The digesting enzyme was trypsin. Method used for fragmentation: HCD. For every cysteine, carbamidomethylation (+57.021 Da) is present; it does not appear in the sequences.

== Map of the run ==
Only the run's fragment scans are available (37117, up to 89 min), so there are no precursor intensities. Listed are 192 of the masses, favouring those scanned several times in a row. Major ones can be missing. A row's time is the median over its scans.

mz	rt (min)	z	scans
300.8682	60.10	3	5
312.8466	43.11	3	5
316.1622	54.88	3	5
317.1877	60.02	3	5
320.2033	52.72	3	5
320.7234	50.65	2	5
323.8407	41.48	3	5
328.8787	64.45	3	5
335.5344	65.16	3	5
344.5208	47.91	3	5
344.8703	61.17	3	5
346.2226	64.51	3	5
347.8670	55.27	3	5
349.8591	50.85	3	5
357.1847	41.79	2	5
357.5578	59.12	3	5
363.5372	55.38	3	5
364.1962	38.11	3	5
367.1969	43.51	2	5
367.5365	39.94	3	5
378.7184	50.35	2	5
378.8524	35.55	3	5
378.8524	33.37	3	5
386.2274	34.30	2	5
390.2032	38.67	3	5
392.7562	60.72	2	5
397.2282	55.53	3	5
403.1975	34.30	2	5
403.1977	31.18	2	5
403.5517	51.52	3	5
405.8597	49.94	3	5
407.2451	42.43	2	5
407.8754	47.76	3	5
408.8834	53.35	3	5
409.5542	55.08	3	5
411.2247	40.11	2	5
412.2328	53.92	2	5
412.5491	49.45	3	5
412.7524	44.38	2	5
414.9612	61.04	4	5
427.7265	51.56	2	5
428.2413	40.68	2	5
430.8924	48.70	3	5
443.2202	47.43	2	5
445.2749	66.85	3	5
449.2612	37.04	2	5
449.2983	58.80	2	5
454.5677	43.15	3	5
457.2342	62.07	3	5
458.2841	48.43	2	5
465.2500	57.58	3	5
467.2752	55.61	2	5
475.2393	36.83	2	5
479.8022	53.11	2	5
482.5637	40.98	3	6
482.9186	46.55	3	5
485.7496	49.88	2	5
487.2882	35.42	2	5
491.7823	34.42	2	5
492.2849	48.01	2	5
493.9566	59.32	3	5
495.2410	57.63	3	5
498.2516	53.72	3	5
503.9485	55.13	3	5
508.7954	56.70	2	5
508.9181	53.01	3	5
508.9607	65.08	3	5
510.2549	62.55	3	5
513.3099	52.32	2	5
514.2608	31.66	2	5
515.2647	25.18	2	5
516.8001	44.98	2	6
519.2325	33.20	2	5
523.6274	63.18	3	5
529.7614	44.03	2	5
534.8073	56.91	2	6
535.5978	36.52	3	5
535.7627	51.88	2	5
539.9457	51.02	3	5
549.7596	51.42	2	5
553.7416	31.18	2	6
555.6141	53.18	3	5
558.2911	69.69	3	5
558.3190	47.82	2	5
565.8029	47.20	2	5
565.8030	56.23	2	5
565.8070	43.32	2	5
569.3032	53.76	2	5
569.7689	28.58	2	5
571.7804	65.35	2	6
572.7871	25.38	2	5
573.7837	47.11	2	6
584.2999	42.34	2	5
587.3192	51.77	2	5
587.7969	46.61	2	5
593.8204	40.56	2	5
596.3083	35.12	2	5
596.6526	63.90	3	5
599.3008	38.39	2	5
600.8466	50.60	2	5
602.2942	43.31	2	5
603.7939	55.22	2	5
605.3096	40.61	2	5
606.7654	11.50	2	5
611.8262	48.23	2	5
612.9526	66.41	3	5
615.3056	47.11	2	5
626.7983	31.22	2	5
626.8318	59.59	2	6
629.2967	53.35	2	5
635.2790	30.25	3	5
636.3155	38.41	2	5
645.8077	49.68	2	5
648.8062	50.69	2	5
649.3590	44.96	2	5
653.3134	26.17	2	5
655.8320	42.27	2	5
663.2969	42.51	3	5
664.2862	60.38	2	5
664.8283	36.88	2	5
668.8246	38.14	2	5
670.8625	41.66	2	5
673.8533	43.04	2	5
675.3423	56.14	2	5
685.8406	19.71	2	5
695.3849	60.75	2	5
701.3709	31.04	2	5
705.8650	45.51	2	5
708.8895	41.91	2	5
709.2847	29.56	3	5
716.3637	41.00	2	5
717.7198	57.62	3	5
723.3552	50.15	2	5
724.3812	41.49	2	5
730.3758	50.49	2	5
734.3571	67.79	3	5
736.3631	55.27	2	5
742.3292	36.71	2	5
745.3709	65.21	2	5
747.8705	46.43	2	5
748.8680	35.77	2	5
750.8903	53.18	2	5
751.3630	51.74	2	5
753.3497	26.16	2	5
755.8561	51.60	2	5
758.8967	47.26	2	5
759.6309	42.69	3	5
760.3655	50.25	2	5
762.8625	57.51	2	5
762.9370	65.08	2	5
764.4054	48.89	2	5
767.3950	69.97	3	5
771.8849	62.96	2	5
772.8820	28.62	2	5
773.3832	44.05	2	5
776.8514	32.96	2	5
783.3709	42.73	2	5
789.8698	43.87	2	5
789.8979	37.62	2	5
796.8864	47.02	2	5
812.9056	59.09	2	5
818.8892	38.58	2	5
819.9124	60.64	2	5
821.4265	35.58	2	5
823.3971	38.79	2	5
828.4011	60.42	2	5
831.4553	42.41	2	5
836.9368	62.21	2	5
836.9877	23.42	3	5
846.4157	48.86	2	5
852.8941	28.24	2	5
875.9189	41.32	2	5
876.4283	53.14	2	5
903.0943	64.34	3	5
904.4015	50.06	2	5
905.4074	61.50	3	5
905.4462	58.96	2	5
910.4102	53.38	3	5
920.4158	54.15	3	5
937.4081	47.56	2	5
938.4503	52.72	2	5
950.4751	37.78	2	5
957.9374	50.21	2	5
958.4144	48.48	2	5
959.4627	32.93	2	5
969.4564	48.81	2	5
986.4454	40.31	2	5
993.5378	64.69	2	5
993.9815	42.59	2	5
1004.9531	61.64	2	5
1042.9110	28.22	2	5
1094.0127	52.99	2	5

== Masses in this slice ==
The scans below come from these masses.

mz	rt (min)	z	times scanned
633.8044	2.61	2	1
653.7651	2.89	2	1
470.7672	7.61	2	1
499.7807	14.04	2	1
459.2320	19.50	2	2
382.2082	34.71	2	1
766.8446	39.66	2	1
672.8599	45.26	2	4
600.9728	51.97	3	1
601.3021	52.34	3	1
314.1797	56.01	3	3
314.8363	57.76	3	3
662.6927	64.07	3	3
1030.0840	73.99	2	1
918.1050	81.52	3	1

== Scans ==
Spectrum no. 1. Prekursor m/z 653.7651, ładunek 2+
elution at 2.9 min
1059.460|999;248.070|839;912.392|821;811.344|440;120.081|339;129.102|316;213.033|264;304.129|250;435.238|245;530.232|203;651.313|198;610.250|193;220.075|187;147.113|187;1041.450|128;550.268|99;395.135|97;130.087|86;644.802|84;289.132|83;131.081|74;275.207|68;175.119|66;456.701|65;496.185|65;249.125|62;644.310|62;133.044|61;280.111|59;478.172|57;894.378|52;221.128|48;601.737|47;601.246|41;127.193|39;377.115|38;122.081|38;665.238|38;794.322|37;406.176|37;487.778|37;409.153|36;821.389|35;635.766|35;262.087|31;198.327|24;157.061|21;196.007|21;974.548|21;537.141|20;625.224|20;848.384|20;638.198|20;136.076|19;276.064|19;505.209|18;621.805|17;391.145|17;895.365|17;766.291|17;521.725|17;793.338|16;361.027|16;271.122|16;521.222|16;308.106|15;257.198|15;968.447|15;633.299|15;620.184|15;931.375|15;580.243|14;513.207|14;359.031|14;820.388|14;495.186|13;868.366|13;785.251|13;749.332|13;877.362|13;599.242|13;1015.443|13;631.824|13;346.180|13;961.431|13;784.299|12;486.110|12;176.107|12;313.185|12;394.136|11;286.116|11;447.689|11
Assigned peaks:
147.113	y1
275.207	y2
435.238	y3
550.268	y4
651.313	y5
811.344	y6
406.176	y6^2
912.392	y7
456.701	y7^2
1059.460	y8
530.232	y8^2
610.250	y9^2
248.070	b2
395.135	b3
496.185	b4
129.102	y1-18
130.087	y1-17
257.198	y2-18
633.299	y5-18
793.338	y6-18
794.322	y6-17
894.378	y7-18
895.365	y7-17
447.689	y7-18^2
1041.450	y8-18
521.725	y8-17^2
601.246	y9-18^2
601.737	y9-17^2
478.172	b4-18
220.075	a2
221.128	internal FT-28
249.125	internal FT
262.087	internal TC
276.064	internal DC
280.111	internal CF-28
289.132	internal CK
308.106	internal CF
377.115	internal CTD
391.145	internal CFT-18
409.153	internal CFT
505.209	internal TDCK
537.141	internal CTDC
120.081	Imm-F
133.044	Imm-C(cam)
Assignment: SCFTCTDCKK [secure]

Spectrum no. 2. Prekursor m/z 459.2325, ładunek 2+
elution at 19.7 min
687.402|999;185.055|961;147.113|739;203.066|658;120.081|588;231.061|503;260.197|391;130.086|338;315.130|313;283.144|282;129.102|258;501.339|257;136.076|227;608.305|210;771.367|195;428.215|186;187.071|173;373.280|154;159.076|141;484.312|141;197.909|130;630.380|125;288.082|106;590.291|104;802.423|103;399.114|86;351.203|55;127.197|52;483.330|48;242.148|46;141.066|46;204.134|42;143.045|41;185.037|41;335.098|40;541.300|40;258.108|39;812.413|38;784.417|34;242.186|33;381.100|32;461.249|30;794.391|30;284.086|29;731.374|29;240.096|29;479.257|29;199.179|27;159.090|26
Assigned peaks:
147.113	y1
260.197	y2
373.280	y3
501.339	y4
630.380	y5
687.402	y6
802.423	y7
231.061	b2
288.082	b3
129.102	y1-18
130.086	y1-17
242.186	y2-18
483.330	y4-18
484.312	y4-17
784.417	y7-18
399.114	b4-18
203.066	a2
159.076	internal GE-28
187.071	internal GE
240.096	internal EQ-18
242.148	internal QI
258.108	internal EQ
315.130	internal GEQ
428.215	internal GEQI
Assignment: DDGEQILK [secure]
Likely co-fragmented peptide: FYEQFGK, charge 2, m/z 459.72; its peaks: y2 204.134, y3 351.203, y4 479.257, y5 608.305, y6 771.367

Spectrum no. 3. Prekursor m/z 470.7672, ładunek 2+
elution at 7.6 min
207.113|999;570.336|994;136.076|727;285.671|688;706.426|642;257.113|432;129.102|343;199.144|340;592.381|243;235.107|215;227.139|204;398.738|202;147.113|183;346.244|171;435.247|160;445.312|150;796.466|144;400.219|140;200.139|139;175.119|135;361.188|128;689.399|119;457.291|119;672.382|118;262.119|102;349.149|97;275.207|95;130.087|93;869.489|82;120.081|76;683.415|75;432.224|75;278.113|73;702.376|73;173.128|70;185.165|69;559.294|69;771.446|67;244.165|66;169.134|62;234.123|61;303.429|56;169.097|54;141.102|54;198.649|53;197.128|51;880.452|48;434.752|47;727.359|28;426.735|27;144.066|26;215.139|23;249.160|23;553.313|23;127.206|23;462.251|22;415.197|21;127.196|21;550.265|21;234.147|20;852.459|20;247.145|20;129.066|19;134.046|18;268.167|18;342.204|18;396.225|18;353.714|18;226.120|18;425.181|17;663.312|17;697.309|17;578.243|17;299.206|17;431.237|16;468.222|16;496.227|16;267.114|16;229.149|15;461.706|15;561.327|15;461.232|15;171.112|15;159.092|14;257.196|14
Assigned peaks:
147.113	y1
275.207	y2
346.244	y3
445.312	y4
592.381	y5
706.426	y6
353.714	y6^2
869.489	y7
435.247	y7^2
235.107	b2
349.149	b3
496.227	b4
129.102	y1-18
130.087	y1-17
257.196	y2-18
689.399	y6-17
852.459	y7-17
426.735	y7-17^2
207.113	a2
468.222	a4
462.251	parent-17^2
171.112	internal VA
200.139	internal AK
234.123	internal NF-28
247.145	internal FV
262.119	internal NF
278.113	internal YN
299.206	internal VAK
361.188	internal NFV
425.181	internal YNF
432.224	internal NFVA
120.081	Imm-F
136.076	Imm-Y
Assignment: AYNFVAKK [secure]

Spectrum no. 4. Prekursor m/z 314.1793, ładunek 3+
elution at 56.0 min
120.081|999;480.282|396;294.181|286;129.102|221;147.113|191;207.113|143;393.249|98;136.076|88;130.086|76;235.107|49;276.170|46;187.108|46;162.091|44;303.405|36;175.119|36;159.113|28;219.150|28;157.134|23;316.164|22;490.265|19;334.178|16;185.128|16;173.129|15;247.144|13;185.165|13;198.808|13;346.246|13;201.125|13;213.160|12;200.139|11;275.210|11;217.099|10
The same neutral mass as scan 3, at another charge, but 48 min later. Recurring here: that scan's b2, y1, y2 and y3.
Assigned peaks:
147.113	y1
275.210	y2
346.246	y3
235.107	b2
129.102	y1-18
130.086	y1-17
217.099	b2-18
207.113	a2
200.139	internal AK
219.150	internal FV-28
247.144	internal FV
120.081	Imm-F
136.076	Imm-Y
Assignment: AYNFVAKK [probable]

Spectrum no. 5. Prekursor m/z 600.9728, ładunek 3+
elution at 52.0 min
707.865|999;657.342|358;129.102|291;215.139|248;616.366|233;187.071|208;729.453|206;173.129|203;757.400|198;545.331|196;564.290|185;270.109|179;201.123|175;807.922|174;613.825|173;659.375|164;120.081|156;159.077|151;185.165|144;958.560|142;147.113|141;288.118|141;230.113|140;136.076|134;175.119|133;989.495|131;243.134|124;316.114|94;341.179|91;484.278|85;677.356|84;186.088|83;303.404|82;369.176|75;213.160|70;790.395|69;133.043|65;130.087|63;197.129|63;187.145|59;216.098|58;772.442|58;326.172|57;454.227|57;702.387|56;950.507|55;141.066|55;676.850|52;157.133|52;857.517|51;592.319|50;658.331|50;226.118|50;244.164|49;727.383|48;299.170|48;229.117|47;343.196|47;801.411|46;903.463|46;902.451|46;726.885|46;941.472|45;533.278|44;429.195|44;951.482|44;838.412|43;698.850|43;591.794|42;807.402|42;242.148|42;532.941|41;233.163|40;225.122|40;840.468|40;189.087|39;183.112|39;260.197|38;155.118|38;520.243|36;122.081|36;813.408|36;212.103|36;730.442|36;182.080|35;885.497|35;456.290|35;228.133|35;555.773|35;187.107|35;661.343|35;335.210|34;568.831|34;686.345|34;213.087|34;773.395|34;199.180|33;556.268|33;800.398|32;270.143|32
Assigned peaks:
175.119	y1
456.290	y4
335.210	y6^2
484.278	y9^2
564.290	y10^2
613.825	y11^2
657.342	y12^2
707.865	y13^2
757.400	y14^2
807.922	y15^2
187.071	b2
288.118	b3
555.773	y10-17^2
270.109	b3-18
369.176	b4-18
159.077	a2
133.043	Imm-C(cam)
Assignment: GETVTSVCPSNGRPIAR [secure]

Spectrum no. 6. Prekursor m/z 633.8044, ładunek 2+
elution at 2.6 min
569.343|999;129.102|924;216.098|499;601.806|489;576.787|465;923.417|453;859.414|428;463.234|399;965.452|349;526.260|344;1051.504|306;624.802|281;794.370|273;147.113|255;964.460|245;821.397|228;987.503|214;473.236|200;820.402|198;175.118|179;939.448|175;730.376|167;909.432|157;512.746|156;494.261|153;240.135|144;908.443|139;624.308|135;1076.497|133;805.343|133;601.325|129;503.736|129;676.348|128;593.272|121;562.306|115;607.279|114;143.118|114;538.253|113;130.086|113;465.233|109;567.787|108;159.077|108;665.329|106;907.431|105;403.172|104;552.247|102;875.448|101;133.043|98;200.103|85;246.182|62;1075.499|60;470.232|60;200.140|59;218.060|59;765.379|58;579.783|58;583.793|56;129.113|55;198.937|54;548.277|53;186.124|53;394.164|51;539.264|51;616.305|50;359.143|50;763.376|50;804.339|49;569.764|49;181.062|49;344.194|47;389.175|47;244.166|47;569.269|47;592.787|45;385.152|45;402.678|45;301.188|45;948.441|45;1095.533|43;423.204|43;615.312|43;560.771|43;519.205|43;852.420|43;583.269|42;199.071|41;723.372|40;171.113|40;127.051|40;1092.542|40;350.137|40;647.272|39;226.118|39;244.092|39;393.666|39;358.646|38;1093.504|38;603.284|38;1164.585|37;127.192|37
Assigned peaks:
175.118	y1
423.204	y3
552.247	y4
665.329	y5
794.370	y6
923.417	y7
1051.504	y8
526.260	y8^2
216.098	b2
344.194	b3
473.236	b4
730.376	y6-64
389.175	y6-17^2
859.414	y7-64
494.261	y8-64^2
199.071	b2-17
601.806	parent-64^2
624.802	parent-18^2
129.113	Imm-R
Assignment: SQKEELETM[Oxidation]R [secure]
Likely co-fragmented peptide: CGGKDQSAQGSGSNVGCVK, charge 3, m/z 632.62; its peaks: y1 147.113, b2 218.060, y2 246.182, y4 463.234, y5 562.306, y6 676.348, y7 763.376, y8 820.402, y9 907.431

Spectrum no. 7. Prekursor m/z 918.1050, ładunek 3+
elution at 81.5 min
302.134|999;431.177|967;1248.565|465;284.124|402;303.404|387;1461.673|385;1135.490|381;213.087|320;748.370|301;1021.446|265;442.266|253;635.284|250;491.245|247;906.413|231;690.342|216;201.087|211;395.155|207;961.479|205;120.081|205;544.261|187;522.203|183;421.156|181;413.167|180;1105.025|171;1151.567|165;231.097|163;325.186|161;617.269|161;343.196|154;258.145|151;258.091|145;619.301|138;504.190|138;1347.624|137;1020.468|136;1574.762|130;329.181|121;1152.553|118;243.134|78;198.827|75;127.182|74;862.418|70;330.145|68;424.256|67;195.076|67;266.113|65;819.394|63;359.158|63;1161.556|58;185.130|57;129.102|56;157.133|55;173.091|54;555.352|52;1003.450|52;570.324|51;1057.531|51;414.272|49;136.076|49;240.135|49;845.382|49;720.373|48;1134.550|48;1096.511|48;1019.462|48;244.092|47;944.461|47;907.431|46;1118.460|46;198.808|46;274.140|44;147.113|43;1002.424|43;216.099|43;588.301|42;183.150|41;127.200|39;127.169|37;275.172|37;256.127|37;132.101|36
Assigned peaks:
147.113	y1
275.172	y2
491.245	y4
619.301	y5
690.342	y6
819.394	y7
906.413	y8
1021.446	y9
1135.490	y10
1248.565	y11
1347.624	y12
1461.673	y13
1574.762	y14
1105.025	y19^2
1161.556	y20^2
231.097	b2
302.134	b3
431.177	b4
544.261	b5
129.102	y1-18
258.145	y2-17
1118.460	y10-17
1096.511	y19-17^2
1152.553	y20-18^2
213.087	b2-18
284.124	b3-18
413.167	b4-18
274.140	a3
173.091	internal TA
201.087	internal AE
216.099	internal QS
243.134	internal EL
258.091	internal PC
421.156	internal PCY
442.266	internal TLIN
522.203	internal PCYT
635.284	internal PCYTL
748.370	internal PCYTLI
136.076	Imm-Y
Assignment: [Acetyl]-STAELPCYTLINVLNDSEAQSEQK [secure]

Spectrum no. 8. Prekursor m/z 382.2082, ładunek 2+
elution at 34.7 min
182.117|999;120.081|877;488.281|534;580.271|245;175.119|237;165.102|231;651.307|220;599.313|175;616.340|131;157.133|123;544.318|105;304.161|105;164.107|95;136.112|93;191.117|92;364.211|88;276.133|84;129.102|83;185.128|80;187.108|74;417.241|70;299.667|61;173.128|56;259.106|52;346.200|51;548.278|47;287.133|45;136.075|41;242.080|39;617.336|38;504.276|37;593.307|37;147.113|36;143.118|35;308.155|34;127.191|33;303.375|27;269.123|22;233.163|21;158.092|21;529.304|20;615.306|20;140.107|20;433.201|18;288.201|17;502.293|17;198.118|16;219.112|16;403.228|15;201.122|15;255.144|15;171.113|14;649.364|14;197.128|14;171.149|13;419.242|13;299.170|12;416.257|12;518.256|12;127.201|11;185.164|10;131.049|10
Assigned peaks: no assignments
Assignment: no confident match

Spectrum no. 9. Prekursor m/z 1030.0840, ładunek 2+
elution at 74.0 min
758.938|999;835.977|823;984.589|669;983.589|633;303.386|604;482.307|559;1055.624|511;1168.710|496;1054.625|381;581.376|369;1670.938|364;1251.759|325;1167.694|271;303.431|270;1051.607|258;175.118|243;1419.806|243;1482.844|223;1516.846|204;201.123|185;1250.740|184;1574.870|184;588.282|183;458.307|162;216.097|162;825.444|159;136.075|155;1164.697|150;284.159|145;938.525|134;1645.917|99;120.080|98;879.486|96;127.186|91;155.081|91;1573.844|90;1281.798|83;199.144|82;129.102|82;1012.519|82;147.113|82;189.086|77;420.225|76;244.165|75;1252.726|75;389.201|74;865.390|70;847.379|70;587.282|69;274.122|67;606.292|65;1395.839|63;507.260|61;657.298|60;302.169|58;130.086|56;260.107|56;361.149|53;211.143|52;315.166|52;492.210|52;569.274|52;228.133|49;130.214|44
Assigned peaks:
175.118	y1
482.307	y4
581.376	y5
825.444	y7
938.525	y8
1051.607	y9
1164.697	y10
1419.806	y13
1516.846	y14
758.938	y14^2
1670.938	y16
835.977	y16^2
879.486	y17^2
189.086	b2
302.169	b3
389.201	b4
284.159	b3-18
Assignment: TSLSPGPPASILLEDVPPIR [probable]

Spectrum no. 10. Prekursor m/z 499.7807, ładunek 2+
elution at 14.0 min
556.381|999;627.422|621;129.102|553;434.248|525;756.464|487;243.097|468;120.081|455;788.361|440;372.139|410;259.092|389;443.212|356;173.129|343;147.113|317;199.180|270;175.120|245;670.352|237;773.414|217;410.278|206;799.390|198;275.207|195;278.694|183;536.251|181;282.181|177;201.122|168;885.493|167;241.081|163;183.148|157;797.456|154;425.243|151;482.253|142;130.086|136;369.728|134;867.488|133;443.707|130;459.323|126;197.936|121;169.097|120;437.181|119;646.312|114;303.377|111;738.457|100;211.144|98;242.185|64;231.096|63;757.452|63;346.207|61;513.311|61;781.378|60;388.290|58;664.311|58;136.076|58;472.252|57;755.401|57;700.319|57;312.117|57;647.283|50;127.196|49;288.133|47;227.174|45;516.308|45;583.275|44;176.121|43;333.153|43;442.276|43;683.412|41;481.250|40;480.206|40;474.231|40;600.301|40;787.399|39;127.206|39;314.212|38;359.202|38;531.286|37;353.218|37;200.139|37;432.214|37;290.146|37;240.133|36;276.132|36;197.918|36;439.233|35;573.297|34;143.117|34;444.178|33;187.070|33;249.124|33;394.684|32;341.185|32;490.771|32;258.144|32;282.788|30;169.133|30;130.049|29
Assigned peaks:
147.113	y1
275.207	y2
388.290	y3
459.323	y4
556.381	y5
278.694	y5^2
627.422	y6
314.212	y6^2
756.464	y7
885.493	y8
243.097	b2
372.139	b3
129.102	y1-18
130.086	y1-17
738.457	y7-18
369.728	y7-18^2
867.488	y8-18
434.248	y8-18^2
490.771	parent-18^2
240.133	internal APA
282.181	internal PAL
353.218	internal APAL
410.278	internal PALK
Assignment: [Acetyl]-AEEAPALKK [secure]

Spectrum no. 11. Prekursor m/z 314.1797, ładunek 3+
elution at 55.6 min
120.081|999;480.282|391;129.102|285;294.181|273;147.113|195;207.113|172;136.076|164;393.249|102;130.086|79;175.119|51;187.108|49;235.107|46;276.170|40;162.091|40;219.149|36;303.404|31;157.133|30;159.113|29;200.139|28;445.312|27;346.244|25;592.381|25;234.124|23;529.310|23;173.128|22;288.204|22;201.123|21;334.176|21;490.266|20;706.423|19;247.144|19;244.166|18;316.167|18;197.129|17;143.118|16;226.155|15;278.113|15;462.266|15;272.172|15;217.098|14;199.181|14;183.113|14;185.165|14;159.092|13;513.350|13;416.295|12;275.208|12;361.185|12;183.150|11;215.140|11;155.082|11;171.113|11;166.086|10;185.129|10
The same precursor as scan 4 and at about the same time. The peaks in common include that scan's b2, y1, y2 and y3.
Assigned peaks:
147.113	y1
275.208	y2
346.244	y3
445.312	y4
592.381	y5
706.423	y6
235.107	b2
129.102	y1-18
130.086	y1-17
217.098	b2-18
207.113	a2
143.118	internal VA-28
171.113	internal VA
200.139	internal AK
219.149	internal FV-28
247.144	internal FV
278.113	internal YN
361.185	internal NFV
120.081	Imm-F
136.076	Imm-Y
Assignment: AYNFVAKK [secure]

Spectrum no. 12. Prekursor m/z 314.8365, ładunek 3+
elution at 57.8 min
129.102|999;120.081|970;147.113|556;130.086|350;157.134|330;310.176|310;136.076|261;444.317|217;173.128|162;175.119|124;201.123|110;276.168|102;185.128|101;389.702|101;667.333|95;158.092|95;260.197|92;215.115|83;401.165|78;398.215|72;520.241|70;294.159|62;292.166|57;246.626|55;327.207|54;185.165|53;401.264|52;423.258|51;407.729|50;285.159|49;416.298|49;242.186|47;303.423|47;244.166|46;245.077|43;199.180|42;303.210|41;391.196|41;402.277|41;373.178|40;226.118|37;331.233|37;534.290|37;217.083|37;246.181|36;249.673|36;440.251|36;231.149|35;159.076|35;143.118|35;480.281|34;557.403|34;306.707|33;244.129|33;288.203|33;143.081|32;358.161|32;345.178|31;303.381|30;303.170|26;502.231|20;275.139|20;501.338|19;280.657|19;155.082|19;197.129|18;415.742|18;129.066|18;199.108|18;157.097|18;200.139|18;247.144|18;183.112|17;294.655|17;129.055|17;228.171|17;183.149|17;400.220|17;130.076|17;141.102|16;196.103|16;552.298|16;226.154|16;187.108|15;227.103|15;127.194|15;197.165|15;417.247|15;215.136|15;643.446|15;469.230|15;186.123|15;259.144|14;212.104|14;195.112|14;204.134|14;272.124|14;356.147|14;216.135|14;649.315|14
Assigned peaks:
147.113	y1
310.176	y2
423.258	y3
552.298	y4
667.333	y5
398.215	y6^2
276.168	b2
391.196	b3
196.103	b3^2
520.241	b4
129.102	y1-18
130.086	y1-17
292.166	y2-18
534.290	y4-18
649.315	y5-18
389.702	y6-17^2
259.144	b2-17
130.076	b2-17^2
502.231	b4-18
216.135	internal KD-28
217.083	internal DE-28
244.129	internal KD
245.077	internal DE
358.161	internal DEL
120.081	Imm-F
136.076	Imm-Y
Assignment: FKDELYK [secure]

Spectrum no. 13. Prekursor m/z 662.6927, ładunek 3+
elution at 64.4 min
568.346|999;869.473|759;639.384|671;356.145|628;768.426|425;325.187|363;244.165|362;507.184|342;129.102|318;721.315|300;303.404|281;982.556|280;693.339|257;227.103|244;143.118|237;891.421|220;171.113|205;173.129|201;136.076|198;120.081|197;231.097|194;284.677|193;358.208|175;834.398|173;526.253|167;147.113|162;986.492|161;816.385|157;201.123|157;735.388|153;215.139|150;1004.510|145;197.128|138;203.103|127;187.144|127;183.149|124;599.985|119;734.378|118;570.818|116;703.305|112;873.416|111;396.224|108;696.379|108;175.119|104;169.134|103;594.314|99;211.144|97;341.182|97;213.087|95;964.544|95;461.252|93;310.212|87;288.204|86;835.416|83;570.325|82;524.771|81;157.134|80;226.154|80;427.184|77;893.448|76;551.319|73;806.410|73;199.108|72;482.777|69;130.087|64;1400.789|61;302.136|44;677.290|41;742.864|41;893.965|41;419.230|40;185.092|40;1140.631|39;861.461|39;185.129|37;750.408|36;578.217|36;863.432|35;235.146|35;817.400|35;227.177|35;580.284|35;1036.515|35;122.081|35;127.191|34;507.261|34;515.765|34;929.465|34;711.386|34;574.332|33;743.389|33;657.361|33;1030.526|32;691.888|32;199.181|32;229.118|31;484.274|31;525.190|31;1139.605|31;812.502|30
Assigned peaks: no assignments
Assignment: no reliable match

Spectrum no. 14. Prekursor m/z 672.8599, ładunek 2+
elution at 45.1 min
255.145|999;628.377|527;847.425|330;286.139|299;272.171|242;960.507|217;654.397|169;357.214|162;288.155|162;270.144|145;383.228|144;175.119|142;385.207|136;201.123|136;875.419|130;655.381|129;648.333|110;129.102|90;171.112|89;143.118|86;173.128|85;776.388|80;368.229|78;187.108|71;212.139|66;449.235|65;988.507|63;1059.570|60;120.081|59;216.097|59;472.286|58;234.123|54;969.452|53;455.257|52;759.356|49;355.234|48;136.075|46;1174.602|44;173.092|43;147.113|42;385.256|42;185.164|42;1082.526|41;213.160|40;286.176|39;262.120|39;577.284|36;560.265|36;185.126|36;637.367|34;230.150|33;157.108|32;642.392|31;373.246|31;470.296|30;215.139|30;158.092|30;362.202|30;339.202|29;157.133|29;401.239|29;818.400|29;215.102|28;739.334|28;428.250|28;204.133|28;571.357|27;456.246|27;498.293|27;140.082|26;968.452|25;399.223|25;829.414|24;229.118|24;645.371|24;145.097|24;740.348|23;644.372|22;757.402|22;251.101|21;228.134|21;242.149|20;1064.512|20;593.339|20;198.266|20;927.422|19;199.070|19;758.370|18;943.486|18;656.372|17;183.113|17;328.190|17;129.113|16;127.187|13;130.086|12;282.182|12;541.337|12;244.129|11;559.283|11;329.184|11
Assigned peaks:
147.113	y1
204.133	y2
362.202	y4
449.235	y5
648.333	y7
776.388	y8
847.425	y9
960.507	y10
1059.570	y11
1174.602	y12
171.112	b2
286.139	b3
385.207	b4
498.293	b5
129.102	y1-18
130.086	y1-17
187.108	y2-17
288.155	y3-17
559.283	y6-18
560.265	y6-17
758.370	y8-18
759.356	y8-17
829.414	y9-18
943.486	y10-17
143.118	a2
357.214	a4
470.296	a5
216.097	internal GTG
399.223	internal DVIA
Assignment: GLDVIAQAQSGTGK [secure]

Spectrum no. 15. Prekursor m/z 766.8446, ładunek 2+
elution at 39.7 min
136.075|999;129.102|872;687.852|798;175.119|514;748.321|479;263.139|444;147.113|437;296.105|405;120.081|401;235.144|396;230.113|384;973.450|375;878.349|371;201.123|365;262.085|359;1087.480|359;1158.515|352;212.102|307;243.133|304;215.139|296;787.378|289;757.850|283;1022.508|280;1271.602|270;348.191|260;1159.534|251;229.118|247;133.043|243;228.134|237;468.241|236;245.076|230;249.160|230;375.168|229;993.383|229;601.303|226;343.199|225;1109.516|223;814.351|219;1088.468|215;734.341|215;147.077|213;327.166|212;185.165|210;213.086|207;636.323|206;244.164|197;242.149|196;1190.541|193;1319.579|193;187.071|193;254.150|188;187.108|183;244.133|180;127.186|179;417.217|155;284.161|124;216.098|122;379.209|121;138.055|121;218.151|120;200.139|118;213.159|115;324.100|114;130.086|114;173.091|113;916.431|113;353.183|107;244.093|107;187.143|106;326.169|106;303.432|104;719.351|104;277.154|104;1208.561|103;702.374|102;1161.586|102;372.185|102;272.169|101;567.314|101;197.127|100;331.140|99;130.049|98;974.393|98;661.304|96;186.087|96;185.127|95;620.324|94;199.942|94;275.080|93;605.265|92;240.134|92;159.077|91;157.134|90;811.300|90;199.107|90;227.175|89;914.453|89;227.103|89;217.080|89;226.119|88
Assigned peaks:
175.119	y1
272.169	y2
601.303	y6
787.378	y7
916.431	y8
973.450	y9
1087.480	y10
1158.515	y11
1271.602	y12
262.085	b2
375.168	b3
757.850	parent-18^2
133.043	Imm-C(cam)
Assignment: TCLANGEWSGNAPR [probable]

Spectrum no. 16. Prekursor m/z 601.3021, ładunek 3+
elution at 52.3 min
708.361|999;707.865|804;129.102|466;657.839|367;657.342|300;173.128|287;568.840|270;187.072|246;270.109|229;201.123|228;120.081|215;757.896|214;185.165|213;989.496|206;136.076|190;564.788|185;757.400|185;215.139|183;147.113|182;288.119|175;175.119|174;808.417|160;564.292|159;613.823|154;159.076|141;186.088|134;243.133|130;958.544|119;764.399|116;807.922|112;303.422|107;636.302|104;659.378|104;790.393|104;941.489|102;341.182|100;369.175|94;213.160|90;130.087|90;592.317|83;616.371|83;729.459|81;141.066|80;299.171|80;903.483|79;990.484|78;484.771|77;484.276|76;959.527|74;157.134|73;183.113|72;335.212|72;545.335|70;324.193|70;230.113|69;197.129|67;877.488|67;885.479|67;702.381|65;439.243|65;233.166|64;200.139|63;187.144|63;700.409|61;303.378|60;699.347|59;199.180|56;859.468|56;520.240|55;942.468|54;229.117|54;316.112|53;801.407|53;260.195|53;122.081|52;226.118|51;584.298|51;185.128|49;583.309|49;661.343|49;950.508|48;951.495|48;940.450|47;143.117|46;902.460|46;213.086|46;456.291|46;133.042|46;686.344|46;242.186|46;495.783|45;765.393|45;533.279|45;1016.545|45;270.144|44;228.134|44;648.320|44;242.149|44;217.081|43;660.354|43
Assigned peaks:
175.119	y1
456.291	y4
335.212	y6^2
484.771	y9^2
564.788	y10^2
657.839	y12^2
708.361	y13^2
757.896	y14^2
808.417	y15^2
187.072	b2
288.119	b3
950.508	y9-18
951.495	y9-17
699.347	y13-18^2
270.109	b3-18
369.175	b4-18
159.076	a2
133.042	Imm-C(cam)
Assignment: GETVTSVCPSN[Deamidated]GRPIAR [outside chance]; GETVTSVCPSNGRPIAR at M+1 [outside chance]
A deamidated peptide is hard to tell from a heavier isotope of the unmodified one.

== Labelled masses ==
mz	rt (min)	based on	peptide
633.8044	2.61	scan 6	SQKEELETM[Oxidation]R
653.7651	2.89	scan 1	SCFTCTDCKK
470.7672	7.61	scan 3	AYNFVAKK
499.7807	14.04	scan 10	[Acetyl]-AEEAPALKK
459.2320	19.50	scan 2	DDGEQILK
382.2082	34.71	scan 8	no label
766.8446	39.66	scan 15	TCLANGEWSGNAPR
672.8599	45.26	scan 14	GLDVIAQAQSGTGK
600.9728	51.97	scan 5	GETVTSVCPSNGRPIAR
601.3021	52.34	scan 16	GETVTSVCPSN[Deamidated]GRPIAR (only a guess)
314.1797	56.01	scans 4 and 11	AYNFVAKK
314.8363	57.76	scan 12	FKDELYK
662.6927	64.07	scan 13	no label
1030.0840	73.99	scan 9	TSLSPGPPASILLEDVPPIR
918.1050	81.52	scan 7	[Acetyl]-STAELPCYTLINVLNDSEAQSEQK